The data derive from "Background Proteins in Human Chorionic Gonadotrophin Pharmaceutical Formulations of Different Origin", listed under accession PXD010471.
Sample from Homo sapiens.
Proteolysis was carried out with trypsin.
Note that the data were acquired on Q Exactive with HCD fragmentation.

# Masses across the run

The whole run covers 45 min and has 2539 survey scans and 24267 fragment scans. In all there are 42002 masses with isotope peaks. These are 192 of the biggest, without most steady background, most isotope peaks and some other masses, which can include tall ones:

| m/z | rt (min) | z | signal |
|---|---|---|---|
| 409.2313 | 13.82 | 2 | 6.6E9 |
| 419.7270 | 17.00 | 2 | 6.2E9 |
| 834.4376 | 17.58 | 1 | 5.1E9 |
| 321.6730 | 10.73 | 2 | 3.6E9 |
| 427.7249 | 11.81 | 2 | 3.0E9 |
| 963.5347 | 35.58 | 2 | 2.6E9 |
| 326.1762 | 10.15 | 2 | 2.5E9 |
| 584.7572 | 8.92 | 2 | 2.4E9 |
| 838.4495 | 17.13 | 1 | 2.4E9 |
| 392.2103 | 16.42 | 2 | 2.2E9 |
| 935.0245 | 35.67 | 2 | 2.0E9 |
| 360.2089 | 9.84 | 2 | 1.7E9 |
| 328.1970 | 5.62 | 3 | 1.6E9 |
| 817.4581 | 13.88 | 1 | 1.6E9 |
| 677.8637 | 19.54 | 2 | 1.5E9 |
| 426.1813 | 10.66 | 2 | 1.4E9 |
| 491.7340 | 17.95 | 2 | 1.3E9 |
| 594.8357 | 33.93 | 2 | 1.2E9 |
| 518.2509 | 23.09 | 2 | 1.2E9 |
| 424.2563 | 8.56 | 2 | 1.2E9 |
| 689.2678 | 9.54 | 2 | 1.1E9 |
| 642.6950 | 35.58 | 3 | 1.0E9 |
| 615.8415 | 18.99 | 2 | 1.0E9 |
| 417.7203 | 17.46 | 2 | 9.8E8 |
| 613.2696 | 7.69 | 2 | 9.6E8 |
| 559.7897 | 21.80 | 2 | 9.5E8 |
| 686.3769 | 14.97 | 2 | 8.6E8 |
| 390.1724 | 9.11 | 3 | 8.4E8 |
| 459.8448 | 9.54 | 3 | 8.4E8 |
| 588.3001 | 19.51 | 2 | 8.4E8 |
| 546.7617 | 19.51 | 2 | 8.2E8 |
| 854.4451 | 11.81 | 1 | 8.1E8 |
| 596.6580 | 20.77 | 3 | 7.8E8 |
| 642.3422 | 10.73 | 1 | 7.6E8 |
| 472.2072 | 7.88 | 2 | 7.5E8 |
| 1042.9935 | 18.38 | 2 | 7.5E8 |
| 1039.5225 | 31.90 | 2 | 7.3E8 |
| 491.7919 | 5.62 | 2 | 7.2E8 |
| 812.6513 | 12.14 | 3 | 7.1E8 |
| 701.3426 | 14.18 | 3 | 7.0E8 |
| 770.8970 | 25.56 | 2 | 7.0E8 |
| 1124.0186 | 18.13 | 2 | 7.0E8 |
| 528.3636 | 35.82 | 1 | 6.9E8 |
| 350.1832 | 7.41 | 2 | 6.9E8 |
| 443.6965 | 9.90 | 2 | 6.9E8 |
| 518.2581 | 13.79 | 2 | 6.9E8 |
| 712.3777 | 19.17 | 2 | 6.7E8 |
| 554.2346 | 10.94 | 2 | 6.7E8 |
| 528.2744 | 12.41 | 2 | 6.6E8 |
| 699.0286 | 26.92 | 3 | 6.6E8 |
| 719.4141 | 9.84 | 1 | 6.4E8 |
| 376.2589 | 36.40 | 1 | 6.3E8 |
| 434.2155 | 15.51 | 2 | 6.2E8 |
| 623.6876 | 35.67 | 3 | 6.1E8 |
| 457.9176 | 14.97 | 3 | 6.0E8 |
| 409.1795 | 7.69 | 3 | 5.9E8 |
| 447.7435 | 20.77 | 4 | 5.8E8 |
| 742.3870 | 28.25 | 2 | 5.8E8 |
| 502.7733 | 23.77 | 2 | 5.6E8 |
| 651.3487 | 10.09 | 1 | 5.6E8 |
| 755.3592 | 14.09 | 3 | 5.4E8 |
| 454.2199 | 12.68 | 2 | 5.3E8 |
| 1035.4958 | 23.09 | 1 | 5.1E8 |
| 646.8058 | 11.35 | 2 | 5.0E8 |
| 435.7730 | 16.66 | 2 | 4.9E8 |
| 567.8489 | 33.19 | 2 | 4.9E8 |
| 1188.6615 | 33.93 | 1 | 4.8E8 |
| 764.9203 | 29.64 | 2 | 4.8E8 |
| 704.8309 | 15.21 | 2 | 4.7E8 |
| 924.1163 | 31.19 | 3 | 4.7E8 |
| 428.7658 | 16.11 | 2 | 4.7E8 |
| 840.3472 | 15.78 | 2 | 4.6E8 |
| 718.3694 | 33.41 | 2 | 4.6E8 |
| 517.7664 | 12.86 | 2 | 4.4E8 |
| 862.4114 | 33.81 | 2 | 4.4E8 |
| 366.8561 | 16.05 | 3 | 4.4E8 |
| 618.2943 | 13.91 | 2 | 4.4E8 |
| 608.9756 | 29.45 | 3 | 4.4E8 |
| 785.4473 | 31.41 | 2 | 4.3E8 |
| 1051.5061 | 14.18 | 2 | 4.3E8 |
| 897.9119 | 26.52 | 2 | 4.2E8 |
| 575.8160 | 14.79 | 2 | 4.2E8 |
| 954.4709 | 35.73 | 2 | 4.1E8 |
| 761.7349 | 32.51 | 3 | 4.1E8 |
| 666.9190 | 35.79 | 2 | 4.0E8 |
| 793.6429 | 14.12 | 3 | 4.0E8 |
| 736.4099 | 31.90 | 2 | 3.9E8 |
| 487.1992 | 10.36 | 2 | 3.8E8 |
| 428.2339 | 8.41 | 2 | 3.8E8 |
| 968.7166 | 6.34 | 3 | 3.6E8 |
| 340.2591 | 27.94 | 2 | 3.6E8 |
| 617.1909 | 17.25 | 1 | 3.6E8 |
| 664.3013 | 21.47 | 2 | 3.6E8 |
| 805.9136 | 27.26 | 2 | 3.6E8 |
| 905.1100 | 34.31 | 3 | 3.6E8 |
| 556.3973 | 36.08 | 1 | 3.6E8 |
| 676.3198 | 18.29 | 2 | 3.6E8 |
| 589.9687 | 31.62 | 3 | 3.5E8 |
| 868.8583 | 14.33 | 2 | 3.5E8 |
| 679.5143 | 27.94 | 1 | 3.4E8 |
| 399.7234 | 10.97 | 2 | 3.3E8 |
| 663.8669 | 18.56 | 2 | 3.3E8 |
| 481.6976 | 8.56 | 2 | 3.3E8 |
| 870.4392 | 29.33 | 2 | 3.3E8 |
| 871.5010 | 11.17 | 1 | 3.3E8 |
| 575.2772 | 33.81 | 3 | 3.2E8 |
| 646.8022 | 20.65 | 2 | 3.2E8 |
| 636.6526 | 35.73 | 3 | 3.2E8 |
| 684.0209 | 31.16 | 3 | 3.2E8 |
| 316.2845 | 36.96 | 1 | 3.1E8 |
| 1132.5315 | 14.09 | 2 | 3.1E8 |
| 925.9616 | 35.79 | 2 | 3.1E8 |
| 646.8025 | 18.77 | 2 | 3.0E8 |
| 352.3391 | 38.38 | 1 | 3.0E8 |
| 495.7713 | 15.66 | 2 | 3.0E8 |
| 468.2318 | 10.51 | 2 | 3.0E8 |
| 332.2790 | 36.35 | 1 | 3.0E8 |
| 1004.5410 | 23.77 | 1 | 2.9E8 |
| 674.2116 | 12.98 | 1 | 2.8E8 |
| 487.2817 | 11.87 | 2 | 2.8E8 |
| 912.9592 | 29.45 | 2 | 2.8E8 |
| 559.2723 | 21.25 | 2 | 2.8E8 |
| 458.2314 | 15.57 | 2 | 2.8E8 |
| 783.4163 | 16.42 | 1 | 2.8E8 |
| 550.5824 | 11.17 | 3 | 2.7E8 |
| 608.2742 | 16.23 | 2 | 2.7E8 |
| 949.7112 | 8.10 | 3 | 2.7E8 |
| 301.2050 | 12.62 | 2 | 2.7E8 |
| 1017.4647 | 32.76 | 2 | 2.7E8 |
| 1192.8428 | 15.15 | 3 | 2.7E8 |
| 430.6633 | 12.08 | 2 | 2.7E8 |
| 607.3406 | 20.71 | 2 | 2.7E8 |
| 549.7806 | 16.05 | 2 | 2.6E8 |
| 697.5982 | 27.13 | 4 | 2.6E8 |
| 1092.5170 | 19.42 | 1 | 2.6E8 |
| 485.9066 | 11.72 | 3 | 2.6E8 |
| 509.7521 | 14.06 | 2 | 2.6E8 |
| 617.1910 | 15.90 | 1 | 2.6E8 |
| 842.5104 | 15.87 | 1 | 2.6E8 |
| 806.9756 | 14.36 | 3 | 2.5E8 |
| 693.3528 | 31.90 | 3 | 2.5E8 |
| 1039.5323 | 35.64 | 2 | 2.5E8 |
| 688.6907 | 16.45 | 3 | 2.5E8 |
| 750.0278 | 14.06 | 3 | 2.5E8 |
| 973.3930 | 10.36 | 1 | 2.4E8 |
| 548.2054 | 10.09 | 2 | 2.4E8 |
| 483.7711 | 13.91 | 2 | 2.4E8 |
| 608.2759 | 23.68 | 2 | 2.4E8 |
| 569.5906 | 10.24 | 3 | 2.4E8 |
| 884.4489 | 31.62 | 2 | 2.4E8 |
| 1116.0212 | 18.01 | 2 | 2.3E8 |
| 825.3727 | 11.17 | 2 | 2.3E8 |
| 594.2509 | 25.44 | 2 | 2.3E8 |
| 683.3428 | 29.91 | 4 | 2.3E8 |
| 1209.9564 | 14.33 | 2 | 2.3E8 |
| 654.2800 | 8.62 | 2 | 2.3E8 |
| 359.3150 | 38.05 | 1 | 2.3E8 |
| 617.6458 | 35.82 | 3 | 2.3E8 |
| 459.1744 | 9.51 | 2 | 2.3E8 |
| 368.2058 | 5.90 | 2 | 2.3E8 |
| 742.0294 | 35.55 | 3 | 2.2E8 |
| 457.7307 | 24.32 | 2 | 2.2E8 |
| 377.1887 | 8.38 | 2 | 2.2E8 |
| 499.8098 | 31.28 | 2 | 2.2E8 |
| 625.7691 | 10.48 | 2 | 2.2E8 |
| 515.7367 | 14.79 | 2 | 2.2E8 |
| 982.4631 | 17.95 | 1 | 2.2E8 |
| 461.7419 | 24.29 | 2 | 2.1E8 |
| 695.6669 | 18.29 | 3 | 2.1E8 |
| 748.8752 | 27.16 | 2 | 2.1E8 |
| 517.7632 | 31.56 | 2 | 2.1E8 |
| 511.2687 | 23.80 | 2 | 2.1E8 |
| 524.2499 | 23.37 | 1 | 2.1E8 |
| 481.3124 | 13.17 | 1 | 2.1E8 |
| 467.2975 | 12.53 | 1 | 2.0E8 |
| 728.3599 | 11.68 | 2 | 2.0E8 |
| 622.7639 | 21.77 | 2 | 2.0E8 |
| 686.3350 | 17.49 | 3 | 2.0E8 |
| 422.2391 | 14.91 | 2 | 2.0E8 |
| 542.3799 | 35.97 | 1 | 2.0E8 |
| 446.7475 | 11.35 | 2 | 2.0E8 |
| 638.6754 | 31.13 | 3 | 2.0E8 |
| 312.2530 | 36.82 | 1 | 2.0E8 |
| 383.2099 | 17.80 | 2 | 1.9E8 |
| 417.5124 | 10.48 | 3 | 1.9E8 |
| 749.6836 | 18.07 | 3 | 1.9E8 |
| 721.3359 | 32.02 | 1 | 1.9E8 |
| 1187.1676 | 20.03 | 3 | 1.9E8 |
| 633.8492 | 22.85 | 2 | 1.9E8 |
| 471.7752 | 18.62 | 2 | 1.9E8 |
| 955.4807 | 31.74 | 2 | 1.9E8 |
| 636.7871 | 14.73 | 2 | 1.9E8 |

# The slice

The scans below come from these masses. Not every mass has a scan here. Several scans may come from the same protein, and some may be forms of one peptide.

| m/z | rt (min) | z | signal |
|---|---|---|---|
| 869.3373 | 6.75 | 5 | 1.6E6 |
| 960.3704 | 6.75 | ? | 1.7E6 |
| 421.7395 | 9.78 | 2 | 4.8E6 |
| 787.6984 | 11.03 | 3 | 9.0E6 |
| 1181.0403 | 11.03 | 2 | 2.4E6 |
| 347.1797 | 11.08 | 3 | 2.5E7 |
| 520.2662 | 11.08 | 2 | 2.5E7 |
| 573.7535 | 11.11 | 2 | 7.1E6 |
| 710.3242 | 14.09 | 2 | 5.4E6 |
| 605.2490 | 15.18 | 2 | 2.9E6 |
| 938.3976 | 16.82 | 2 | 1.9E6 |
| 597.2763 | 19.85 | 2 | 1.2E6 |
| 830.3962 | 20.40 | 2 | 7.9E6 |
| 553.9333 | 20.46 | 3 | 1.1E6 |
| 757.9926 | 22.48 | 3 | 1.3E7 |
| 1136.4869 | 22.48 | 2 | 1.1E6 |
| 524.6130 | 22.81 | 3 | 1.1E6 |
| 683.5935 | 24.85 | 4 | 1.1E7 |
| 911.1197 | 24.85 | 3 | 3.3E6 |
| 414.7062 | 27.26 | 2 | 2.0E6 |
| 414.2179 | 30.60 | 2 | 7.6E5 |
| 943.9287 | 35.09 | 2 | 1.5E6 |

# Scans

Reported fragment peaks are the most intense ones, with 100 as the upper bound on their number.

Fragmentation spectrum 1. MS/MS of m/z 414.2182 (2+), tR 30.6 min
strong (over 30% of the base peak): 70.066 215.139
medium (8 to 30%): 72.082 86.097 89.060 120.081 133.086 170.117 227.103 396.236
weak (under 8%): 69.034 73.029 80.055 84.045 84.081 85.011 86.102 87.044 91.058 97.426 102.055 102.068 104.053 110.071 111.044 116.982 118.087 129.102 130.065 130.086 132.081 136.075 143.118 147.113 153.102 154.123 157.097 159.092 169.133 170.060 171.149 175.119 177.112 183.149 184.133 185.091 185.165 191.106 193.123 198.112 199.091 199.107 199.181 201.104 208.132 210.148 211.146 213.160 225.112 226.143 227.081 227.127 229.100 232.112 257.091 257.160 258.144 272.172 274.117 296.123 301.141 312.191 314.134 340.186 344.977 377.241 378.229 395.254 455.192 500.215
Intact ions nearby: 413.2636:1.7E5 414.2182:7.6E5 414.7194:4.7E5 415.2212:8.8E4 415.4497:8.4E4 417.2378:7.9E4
Peaks accounted for:
ion	m/z
immonium P	70.066
y2	215.139
immonium L/I	86.097
int. PE	227.103
immonium V	72.082
int. PEL	340.186
int. PE-CO	199.107
int. SPE	314.134
immonium W	159.092
immonium E-H2O	84.045
y1	118.087
int. SP	185.091
int. SP-CO	157.097
immonium E	102.055
int. SPE-H2O	296.123
b2	274.117
b4	500.215
int. LP	211.146
int. LP-CO	183.149
Candidate sequences: {"WSPELPV": "25%"}

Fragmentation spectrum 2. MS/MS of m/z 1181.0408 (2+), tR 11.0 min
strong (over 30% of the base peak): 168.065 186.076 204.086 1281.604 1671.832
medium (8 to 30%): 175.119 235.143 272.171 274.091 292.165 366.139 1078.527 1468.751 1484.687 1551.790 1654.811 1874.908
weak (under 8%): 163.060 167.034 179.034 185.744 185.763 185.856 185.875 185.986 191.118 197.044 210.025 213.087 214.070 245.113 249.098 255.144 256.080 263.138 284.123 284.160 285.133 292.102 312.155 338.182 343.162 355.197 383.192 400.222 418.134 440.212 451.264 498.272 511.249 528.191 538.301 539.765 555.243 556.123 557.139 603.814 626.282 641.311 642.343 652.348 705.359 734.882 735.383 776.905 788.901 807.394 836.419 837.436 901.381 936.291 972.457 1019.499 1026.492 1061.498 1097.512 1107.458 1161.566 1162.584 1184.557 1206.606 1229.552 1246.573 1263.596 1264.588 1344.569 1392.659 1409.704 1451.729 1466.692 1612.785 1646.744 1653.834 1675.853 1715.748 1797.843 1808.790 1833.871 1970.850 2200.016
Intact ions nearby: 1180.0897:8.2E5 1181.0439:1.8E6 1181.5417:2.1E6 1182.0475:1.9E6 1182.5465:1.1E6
Peaks accounted for:
ion	m/z
Y1	1671.832
HexNAc oxonium	204.086
HexNAc-2H2O oxonium	168.065
HexNAc-H2O oxonium	186.076
HexHexNAc oxonium	366.139
y10	1078.527
Y0	1468.751
a2	235.143
int. YK	292.165
Y2	1874.908
y1	175.119
Y1^2	836.419
b2	263.138
y10-NH3	1061.498
y5	652.348
y4	538.301
Hex2HexNAc oxonium	528.191
y11^2	603.814
Y0^2 iso1	735.383
Y0^2	734.882
y2	338.182
y10^2	539.765
y3	451.264
y11	1206.606
Candidate sequences: {"VYKPSAGNNSLYR plus an N-glycan near 892 Da; its composition is open": "90%"}

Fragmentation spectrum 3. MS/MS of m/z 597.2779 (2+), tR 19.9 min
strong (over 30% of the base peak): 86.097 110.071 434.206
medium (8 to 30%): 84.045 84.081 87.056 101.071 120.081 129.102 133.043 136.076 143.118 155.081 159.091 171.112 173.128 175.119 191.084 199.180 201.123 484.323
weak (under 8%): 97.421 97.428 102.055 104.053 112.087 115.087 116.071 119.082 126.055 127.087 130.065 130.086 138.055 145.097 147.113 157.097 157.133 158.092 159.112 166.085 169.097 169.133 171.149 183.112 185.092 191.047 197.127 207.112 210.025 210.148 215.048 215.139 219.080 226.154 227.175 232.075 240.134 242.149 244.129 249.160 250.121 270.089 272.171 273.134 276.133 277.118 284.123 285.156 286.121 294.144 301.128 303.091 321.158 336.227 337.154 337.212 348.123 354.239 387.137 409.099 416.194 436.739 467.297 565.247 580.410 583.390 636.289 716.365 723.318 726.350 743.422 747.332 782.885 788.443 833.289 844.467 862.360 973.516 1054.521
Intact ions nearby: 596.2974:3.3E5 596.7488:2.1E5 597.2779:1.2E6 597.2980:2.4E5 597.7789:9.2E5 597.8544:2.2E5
Peaks accounted for:
ion	m/z
immonium L/I	86.097
y4	434.206
y1-H2O	129.102
immonium W	159.091
b2	171.112
immonium K-NH3	84.081
a2	143.118
immonium N	87.056
y7	723.318
y1	147.113
immonium M	104.053
b3	285.156
y2	250.121
y3	337.154
y5	565.247
y4-H2O	416.194
y6	636.289
y1-NH3	130.086
Candidate sequences: {"LGNWSAMPSCK": "99%"}

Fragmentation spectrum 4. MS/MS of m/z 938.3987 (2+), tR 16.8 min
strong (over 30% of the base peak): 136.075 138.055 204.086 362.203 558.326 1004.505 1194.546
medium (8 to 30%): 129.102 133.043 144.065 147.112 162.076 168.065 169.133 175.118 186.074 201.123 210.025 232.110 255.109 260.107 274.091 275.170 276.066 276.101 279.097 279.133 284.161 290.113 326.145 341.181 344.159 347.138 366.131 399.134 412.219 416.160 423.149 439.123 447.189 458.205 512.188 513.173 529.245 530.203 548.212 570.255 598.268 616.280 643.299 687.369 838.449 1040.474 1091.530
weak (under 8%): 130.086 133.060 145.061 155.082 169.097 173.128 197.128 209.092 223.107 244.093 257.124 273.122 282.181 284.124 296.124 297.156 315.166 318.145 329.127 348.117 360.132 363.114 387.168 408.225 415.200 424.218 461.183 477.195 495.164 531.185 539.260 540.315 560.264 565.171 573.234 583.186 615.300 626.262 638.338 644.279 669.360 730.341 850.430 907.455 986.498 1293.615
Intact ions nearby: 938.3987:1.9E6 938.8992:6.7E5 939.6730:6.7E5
Peaks accounted for:
ion	m/z
y6	558.326
y10	1004.505
immonium Y	136.075
y4	362.203
int. PGYE	447.189
y11	1091.530
int. VC[Carbamidomethyl]S	347.138
y3	275.170
y1-H2O	129.102
y7	687.369
y1	147.112
immonium C(cam)	133.043
b3	366.131
int. PVS	284.161
y2-NH3	201.123
int. PVSGA	412.219
int. PVSG	341.181
y9	907.455
b3-H2O	348.117
y7-H2O	669.360
y6-H2O	540.315
int. PGY	318.145
int. VC[Carbamidomethyl]S-H2O	329.127
y8	850.430
a2	223.107
int. VSGA	315.166
y1-NH3	130.086
y10-H2O	986.498
Candidate sequences: {"SYDC[Carbamidomethyl]VC[Carbamidomethyl]SPGYEPVSGAK": "99%"}

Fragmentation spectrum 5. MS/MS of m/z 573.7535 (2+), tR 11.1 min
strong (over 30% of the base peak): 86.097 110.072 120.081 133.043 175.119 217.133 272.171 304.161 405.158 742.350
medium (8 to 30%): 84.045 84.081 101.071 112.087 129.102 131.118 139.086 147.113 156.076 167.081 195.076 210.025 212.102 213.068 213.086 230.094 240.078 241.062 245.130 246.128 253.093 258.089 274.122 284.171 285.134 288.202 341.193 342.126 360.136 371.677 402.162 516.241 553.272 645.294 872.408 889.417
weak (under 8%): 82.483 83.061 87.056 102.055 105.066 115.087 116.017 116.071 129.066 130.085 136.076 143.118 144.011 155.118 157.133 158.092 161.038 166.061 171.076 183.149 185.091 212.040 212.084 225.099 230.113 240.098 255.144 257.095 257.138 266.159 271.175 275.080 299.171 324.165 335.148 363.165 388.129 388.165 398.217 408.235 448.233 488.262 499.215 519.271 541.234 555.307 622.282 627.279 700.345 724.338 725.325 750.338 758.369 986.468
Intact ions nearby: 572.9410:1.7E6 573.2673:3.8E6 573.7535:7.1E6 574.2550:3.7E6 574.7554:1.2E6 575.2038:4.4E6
Peaks accounted for:
ion	m/z
y7	742.350
immonium F	120.081
a1	133.043
b3	405.158
y8	889.417
int. PSRPD	553.272
y6	645.294
y7^2	371.677
b2-H2O	240.078
a2	230.094
int. PSR	341.193
b2	258.089
y4	402.162
immonium R-NH3	112.087
immonium N	87.056
y7-NH3	725.325
y9	986.468
y7-NH3^2	363.165
y5-NH3	541.234
y6-H2O	627.279
y7-H2O	724.338
int. FPSR	488.262
Candidate sequences: {"C[Carbamidomethyl]PFPSRPDNG": "99%"}

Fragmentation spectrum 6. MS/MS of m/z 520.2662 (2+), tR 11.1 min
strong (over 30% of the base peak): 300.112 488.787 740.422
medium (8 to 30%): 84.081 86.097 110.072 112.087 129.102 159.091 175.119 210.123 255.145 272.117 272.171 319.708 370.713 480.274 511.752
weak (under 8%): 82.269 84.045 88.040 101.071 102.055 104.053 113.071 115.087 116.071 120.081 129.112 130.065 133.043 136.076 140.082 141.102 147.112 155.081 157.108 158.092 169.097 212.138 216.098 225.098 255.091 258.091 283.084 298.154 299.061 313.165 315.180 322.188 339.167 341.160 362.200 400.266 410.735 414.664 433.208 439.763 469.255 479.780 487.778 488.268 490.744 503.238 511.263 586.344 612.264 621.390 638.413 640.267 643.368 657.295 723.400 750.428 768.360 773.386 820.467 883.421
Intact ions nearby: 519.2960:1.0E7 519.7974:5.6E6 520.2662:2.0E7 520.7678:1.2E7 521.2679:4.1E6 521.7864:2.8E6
Peaks accounted for:
ion	m/z
b2	300.112
y6	740.422
a2	272.117
y2	272.171
y1	175.119
parent-NH3^2	511.752
immonium R-NH3	112.087
immonium K-NH3	84.081
y6^2	370.713
y2-NH3	255.145
immonium W	159.091
b6	768.360
y6-NH3	723.400
int. PGW	341.160
y3	400.266
y5	643.368
y1-H2O	157.108
y6-NH3^2	362.200
int. PG	155.081
parent-H2O^2	511.263
y4	586.344
int. PGWK	469.255
b7^2	433.208
y1-NH3	158.092
int. WK	315.180
b5	640.267
b2-NH3	283.084
y5^2	322.188
immonium R	129.112
Candidate sequences: {"C[Pyro-carbamidomethyl]RPGWKPR": "75%"}

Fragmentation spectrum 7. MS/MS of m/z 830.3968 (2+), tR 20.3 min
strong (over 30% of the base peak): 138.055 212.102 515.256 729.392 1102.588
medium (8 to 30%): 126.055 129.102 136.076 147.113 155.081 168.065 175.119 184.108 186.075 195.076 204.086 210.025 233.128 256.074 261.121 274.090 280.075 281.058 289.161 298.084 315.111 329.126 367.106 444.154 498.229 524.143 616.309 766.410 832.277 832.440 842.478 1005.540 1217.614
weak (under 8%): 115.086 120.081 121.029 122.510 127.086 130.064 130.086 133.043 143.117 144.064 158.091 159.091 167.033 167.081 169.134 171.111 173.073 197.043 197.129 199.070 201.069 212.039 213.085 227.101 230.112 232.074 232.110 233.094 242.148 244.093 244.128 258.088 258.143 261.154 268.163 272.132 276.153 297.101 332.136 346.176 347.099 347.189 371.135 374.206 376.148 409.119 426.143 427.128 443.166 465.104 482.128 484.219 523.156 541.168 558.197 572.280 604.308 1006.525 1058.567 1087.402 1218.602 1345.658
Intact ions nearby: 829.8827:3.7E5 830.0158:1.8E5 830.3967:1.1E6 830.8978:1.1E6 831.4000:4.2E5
Peaks accounted for:
ion	m/z
y9	1102.588
y4	515.256
y6	729.392
b2	212.102
int. PCQD	444.154
y1	175.119
y5	616.309
b2-NH3	195.076
y2	289.161
y7	842.478
int. PY	261.121
immonium Y	136.076
y4-NH3	498.229
int. PCQ	329.126
b3-NH3	298.084
int. PY-CO	233.128
a2	184.108
y10	1217.614
b3	315.111
y8	1005.540
int. PYI	374.206
int. QD	244.093
b5-NH3	541.168
b5	558.197
int. PC	201.069
b4-NH3	426.143
b3-H2O	297.101
int. DP	213.085
b4	443.166
int. CQ	232.074
y1-NH3	158.091
int. PE	227.101
int. PC-CO	173.073
y11	1345.658
y2-NH3	272.132
int. DPY	376.148
int. CQD	347.099
Candidate sequences: {"NPCQDPYILTPENR": "99%"}

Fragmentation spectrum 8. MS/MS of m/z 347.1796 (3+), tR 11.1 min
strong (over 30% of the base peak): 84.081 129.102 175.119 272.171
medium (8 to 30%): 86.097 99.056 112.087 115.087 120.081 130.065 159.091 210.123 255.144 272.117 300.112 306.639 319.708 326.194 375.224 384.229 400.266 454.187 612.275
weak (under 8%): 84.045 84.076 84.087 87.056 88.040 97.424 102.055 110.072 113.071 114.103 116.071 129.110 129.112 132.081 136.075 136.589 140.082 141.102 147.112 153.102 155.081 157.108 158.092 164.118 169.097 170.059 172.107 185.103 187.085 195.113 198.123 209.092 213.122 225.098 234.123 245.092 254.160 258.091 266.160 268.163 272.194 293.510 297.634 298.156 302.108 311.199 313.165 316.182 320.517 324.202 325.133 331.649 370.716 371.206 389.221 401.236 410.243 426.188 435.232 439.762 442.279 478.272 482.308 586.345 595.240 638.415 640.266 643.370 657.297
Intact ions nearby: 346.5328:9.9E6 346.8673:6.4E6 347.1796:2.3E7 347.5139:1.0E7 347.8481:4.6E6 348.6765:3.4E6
Peaks accounted for:
ion	m/z
y2	272.171
immonium K-NH3	84.081
y1	175.119
a5	612.275
immonium W	159.091
b2	300.112
b4	454.187
y2-NH3	255.144
y3	400.266
immonium R-NH3	112.087
a2	272.117
y2-H2O	254.160
b5	640.266
y1-NH3	158.092
a4	426.188
y2^2	136.589
y1-H2O	157.108
y5	643.370
immonium R	129.112
y4	586.345
y6^2	370.716
Candidate sequences: {"C[Pyro-carbamidomethyl]RPGWKPR": "75%"}

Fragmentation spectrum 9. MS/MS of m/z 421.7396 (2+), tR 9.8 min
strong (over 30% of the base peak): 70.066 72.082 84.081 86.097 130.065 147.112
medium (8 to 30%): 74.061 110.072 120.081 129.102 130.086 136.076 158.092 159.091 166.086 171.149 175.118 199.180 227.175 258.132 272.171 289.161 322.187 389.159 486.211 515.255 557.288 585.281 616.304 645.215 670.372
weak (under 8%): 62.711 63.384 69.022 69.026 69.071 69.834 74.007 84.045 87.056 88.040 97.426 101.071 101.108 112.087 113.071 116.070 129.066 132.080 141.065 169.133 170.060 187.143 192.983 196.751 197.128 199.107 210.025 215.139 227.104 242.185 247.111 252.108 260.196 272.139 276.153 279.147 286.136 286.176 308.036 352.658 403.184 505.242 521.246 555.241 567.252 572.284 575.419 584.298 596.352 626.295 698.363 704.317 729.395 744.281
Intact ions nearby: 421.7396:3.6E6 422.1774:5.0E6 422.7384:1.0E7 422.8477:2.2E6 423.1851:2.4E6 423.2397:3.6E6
Relative to scan 7, the neutral mass is about 817.31 Da lighter. The peaks in common include scan 7's y1, y2, y4, y5 and y6.
Peaks accounted for:
ion	m/z
immonium L/I	86.097
immonium P	70.066
y1	175.118
a2	199.180
immonium T	74.061
y4	515.255
y1-NH3	158.092
y4^2	258.132
y2	289.161
y5	616.304
b2	227.175
immonium E-H2O	84.045
immonium R-NH3	112.087
y6	729.395
immonium N	87.056
Candidate sequences: {"ILTPENR": "90%"}

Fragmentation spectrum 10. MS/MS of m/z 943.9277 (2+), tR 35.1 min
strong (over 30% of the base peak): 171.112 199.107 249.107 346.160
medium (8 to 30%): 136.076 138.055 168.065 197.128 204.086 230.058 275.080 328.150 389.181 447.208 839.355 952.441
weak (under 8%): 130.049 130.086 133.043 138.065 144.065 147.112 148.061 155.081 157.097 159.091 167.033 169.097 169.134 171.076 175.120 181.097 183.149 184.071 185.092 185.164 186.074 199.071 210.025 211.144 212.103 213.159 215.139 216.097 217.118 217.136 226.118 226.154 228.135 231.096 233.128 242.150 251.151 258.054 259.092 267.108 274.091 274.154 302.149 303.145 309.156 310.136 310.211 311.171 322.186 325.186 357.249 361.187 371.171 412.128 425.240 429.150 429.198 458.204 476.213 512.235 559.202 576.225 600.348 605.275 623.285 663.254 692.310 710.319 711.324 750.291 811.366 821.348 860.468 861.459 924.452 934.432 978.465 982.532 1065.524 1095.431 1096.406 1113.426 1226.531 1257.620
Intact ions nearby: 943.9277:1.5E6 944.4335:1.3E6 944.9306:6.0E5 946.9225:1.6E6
Peaks accounted for:
ion	m/z
y3	346.160
y2	249.107
y4	447.208
y3-H2O	328.150
b2	275.080
int. PGFS	389.181
y2-H2O	231.096
a1	133.043
y1	148.061
b5	576.225
b10	1113.426
int. PGF	302.149
b10-H2O	1095.431
b7	750.291
b2-NH3	258.054
b5-NH3	559.202
y4-H2O	429.198
b10-NH3	1096.406
y1-H2O	130.049
b4	429.150
int. PGFSS	476.213
b4-NH3	412.128
int. PGFSSF	623.285
b11	1226.531
b6	663.254
Candidate sequences: {"C[Carbamidomethyl]NPGFSSFSEIITTPTE": "99%"}

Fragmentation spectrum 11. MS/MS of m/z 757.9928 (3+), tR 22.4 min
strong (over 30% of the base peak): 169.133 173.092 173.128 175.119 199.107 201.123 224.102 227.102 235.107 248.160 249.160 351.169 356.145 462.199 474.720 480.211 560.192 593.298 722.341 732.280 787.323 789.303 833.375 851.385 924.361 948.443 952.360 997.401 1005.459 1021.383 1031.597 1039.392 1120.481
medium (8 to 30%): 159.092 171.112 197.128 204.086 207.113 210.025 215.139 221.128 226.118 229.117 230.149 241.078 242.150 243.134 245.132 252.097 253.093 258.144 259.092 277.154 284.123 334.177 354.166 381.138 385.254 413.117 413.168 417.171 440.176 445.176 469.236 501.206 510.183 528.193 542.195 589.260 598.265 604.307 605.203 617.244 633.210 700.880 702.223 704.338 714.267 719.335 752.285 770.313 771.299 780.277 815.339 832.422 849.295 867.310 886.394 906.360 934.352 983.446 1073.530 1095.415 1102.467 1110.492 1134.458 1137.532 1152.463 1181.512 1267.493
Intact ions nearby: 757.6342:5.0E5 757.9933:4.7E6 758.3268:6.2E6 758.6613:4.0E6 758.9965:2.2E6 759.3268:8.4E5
Peaks accounted for:
ion	m/z
y4	480.211
y6	722.341
y5	593.298
y9	1005.459
b10-H2O	1021.383
y3	351.169
y8^2	474.720
y7	851.385
int. PE	227.102
y8	948.443
int. PEE	356.145
y10	1120.481
int. SL-CO	173.128
y2	248.160
b9	952.360
b10	1039.392
b2	173.092
y4-H2O	462.199
y7-H2O	833.375
b8	789.303
int. PE-CO	199.107
int. SL	201.123
b7	732.280
a9	924.361
int. HD	253.093
int. GPE	284.123
int. GPEE	413.168
y6-H2O	704.338
b6	617.244
int. EI-CO	215.139
y10-H2O	1102.467
y2-H2O	230.149
int. LD	229.117
int. EI	243.134
b7-H2O	714.267
int. EE	259.092
b9-H2O	934.352
b12	1267.493
b8-H2O	771.299
b11-H2O	1134.458
b11	1152.463
Candidate sequences: {"ATFGCHDGYSLDGPEEIECTK": "99%"}

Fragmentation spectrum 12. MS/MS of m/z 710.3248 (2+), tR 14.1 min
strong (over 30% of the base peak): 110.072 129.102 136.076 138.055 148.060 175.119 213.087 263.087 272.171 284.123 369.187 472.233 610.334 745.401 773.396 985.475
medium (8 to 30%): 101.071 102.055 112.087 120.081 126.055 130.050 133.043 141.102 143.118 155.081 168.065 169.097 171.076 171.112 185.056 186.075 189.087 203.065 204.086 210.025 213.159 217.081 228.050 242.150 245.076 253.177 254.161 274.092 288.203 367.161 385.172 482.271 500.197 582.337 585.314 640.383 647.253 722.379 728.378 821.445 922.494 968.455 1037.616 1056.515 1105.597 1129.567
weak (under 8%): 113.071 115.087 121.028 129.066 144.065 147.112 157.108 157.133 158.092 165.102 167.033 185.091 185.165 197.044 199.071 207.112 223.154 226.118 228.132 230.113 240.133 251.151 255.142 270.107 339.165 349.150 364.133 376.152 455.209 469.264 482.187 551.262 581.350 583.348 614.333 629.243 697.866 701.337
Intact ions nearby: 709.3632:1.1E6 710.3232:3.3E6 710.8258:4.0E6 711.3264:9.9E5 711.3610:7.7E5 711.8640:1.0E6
Peaks accounted for:
ion	m/z
b6	773.396
a6	745.401
immonium Y	136.076
b5	610.334
b8	985.475
y2	263.087
y1	148.060
b3	369.187
int. PDA	284.123
y2-H2O	245.076
b2	254.161
b4	482.271
int. PDATD	500.197
b9	1056.515
y6	647.253
immonium E	102.055
y1-H2O	130.050
a5	582.337
b8-NH3	968.455
int. PDAT	385.172
immonium R-NH3	112.087
immonium Q	101.071
int. YPD	376.152
y3	364.133
y6-H2O	629.243
Candidate sequences: {"RPDIQYPDATDE": "99%"}

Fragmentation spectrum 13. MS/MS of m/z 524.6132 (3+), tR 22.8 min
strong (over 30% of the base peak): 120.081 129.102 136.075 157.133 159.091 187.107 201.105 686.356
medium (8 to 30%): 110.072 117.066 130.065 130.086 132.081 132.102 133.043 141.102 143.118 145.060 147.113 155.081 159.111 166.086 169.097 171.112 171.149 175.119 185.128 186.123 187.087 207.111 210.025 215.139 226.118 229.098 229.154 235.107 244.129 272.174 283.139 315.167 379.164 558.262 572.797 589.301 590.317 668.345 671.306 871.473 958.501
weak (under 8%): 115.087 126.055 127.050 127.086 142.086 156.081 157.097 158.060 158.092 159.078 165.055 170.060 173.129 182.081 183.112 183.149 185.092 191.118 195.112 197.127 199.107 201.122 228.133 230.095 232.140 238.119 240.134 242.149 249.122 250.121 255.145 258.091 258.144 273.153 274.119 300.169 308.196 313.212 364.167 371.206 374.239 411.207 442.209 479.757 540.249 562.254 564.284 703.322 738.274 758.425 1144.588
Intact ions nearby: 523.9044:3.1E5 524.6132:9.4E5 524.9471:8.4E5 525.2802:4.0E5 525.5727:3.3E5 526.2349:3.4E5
Peaks accounted for:
ion	m/z
y6	686.356
immonium W	159.091
y1-H2O	129.102
b3-H2O	226.118
y1	147.113
y9	958.501
b3	244.129
b2	145.060
y5	589.301
y1-NH3	130.086
b4	315.167
y6-H2O	668.345
a2	117.066
y10^2	572.797
y8	871.473
y3	379.164
y10	1144.588
int. SGK-H2O	255.145
int. PPICE	540.249
b2-H2O	127.050
y9^2	479.757
int. PPI	308.196
y2-H2O	258.144
int. SGK	273.153
int. AIW	371.206
y10-NH3^2	564.284
int. PPIC	411.207
y4-NH3^2	238.119
Candidate sequences: {"GSVAIWSGKPPICEK": "99%"}

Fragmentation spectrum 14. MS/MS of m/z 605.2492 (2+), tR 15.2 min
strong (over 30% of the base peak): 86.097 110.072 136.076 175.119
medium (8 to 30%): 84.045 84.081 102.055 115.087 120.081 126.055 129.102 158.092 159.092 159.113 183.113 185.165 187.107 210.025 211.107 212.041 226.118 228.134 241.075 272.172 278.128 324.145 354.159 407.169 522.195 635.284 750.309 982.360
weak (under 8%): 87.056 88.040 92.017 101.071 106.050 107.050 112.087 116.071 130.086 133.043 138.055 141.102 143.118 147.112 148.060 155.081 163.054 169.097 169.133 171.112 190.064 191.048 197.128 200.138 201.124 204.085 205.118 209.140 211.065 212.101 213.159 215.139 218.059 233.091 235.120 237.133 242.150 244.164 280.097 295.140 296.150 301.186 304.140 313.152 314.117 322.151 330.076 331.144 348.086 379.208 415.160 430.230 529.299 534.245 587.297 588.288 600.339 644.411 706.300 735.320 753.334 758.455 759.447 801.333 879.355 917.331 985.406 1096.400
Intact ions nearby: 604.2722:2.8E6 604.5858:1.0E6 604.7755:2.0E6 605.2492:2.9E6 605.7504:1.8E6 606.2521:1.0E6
Peaks accounted for:
ion	m/z
immonium L/I	86.097
y1	175.119
y5	635.284
y3	407.169
b2	228.134
y8	982.360
y2	278.128
y6	750.309
b2-NH3	211.107
y4	522.195
immonium E-H2O	84.045
immonium E	102.055
y1-NH3	158.092
y7	879.355
immonium R-NH3	112.087
int. CED	348.086
immonium N	87.056
y9	1096.400
a2	200.138
b3	331.144
b3-NH3	314.117
int. CED-H2O	330.076
immonium D	88.040
Candidate sequences: {"LNCEDIDECR": "99%"}

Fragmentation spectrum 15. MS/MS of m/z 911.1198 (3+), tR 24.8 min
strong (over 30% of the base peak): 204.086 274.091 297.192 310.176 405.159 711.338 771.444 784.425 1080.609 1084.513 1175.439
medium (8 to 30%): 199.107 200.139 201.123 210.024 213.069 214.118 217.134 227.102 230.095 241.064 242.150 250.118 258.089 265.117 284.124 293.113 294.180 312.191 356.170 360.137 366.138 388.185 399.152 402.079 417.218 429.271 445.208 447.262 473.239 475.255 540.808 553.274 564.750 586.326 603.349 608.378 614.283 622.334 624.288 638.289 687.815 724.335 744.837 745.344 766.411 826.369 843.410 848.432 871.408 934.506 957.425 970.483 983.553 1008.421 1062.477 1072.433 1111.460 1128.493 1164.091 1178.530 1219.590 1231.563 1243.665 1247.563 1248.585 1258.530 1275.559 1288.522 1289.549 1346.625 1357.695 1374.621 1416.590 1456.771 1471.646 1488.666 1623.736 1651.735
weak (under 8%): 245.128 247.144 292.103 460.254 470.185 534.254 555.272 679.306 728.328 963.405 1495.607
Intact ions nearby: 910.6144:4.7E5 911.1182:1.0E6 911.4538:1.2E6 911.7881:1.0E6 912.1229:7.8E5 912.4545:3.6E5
Compared with scan 5, this peptide measures about 1584.85 Da heavier. Shared peaks include that scan's b2 and b3. Shifted by that mass, divided by the ion's charge: scan 5's y7^2 to 1164.091 (y20^2 here).
Peaks accounted for:
ion	m/z
y6	784.425
b3	405.159
y9	1080.609
int. PAK	297.192
y2	310.176
a14	1623.736
b11	1275.559
a11	1247.563
int. PTLY	475.255
b10	1128.493
b8	957.425
b13	1488.666
int. PT	199.107
b11^2	638.289
b2	258.089
b6	745.344
int. PTL	312.191
int. PTL-H2O	294.180
int. PAKPTL	608.378
y3	473.239
b12	1374.621
y9^2	540.808
b14	1651.735
a12	1346.625
b12^2	687.815
int. PF-CO	217.134
b10^2	564.750
b13^2	744.837
a2	230.095
b14^2	826.369
y8	983.553
y11	1357.695
int. AK	200.139
y4	586.326
int. PSRPD	553.274
y6-H2O	766.411
b10-NH3	1111.460
y12	1456.771
b13-NH3	1471.646
y20^2	1164.091
b11-NH3	1258.530
y10	1243.665
y10^2	622.334
int. VN	214.118
b6-NH3	728.328
int. YPAK	460.254
b12-NH3^2	679.306
int. FV	247.144
int. PF	245.128
Candidate sequences: {"C[Carbamidomethyl]PFPSRPDNGFVNYPAKPTLYYK": "99%"}

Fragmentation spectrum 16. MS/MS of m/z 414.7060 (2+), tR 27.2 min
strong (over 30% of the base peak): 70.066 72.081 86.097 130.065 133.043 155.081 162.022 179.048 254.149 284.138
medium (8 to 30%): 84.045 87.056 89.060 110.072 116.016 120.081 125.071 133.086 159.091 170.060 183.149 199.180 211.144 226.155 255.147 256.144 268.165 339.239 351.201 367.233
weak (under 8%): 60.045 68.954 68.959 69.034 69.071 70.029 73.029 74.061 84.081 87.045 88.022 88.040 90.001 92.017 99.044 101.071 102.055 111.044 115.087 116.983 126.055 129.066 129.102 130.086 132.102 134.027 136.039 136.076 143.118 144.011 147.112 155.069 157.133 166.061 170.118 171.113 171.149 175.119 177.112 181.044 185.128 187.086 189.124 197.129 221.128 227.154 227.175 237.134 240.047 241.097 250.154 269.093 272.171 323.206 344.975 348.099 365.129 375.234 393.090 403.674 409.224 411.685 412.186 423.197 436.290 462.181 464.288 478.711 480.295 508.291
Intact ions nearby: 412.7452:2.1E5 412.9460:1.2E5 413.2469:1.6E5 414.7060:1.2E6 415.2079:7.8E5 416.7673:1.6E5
Peaks accounted for:
ion	m/z
y1	179.048
immonium L/I	86.097
immonium P	70.066
immonium V	72.081
immonium C(cam)	133.043
int. PGV	254.149
immonium W	159.091
a4	339.239
b3	268.165
a2	183.149
b4	367.233
b2	211.144
int. PGVP	351.201
y3	462.181
y2	365.129
a5	436.290
b5	464.288
b3-H2O	250.154
Candidate sequences: {"IPGVPWC[Carbamidomethyl]": "95%"}

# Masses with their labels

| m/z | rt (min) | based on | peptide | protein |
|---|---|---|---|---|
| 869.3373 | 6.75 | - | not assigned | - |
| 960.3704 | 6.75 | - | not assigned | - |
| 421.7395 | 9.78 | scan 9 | ILTPENR | EFEMP1 (or a close relative) |
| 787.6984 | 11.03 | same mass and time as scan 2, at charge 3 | VYKPSAGNNSLYR, glycosylated (about 892 Da of glycan, composition uncertain) | APOH |
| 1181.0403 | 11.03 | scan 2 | VYKPSAGNNSLYR, glycosylated (about 892 Da of glycan, composition uncertain) | APOH |
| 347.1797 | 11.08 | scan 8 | C[Pyro-carbamidomethyl]RPGWKPR (uncertain) | ADGRE5 (or a close relative), if the peptide is right |
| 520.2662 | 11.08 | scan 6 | C[Pyro-carbamidomethyl]RPGWKPR (uncertain) | ADGRE5 (or a close relative), if the peptide is right |
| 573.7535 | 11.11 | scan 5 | C[Carbamidomethyl]PFPSRPDNG | APOH |
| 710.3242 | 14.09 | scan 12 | RPDIQYPDATDE | SPP1 |
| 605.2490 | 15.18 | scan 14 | LNCEDIDECR | EFEMP1 |
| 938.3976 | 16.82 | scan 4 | SYDC[Carbamidomethyl]VC[Carbamidomethyl]SPGYEPVSGAK | ADGRE5 (or a close relative) |
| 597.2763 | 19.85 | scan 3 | LGNWSAMPSCK | APOH |
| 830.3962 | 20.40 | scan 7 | NPCQDPYILTPENR | EFEMP1 |
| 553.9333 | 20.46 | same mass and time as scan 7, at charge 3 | NPCQDPYILTPENR | EFEMP1 |
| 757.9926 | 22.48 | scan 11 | ATFGCHDGYSLDGPEEIECTK | APOH |
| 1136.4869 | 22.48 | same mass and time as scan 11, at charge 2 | ATFGCHDGYSLDGPEEIECTK | APOH |
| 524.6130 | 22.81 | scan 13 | GSVAIWSGKPPICEK | CD46 |
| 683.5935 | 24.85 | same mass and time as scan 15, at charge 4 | C[Carbamidomethyl]PFPSRPDNGFVNYPAKPTLYYK | APOH |
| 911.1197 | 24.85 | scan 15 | C[Carbamidomethyl]PFPSRPDNGFVNYPAKPTLYYK | APOH |
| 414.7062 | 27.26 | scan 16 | IPGVPWC[Carbamidomethyl] | TFF3 |
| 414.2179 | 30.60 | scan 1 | WSPELPV (only a guess) | APOH, if the peptide is right |
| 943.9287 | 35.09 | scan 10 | C[Carbamidomethyl]NPGFSSFSEIITTPTE | ADGRE5 |

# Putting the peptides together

- Scans 2, 3, 5, 11 and 15: 5 peptides of Beta-2-glycoprotein 1 (APOH, P02749). These scans cover residues 155-167, 205-227 and 230-261 of its 345 residues. Scan 1 may belong here too.
- Scans 4 and 10: 2 peptides of Adhesion G protein-coupled receptor E5 (ADGRE5, P48960). These scans cover residues 44-60 and 88-104 of its 835 residues. 1 of the peptides could also come from a close relative. Scans 6 and 8 may belong here too.
- Scans 7, 9 and 14: 3 peptides of EGF-containing fibulin-like extracellular matrix protein 1 (EFEMP1, Q12805). These scans cover residues 290-299 and 363-376 of its 493 residues. 1 of the peptides could also come from a close relative.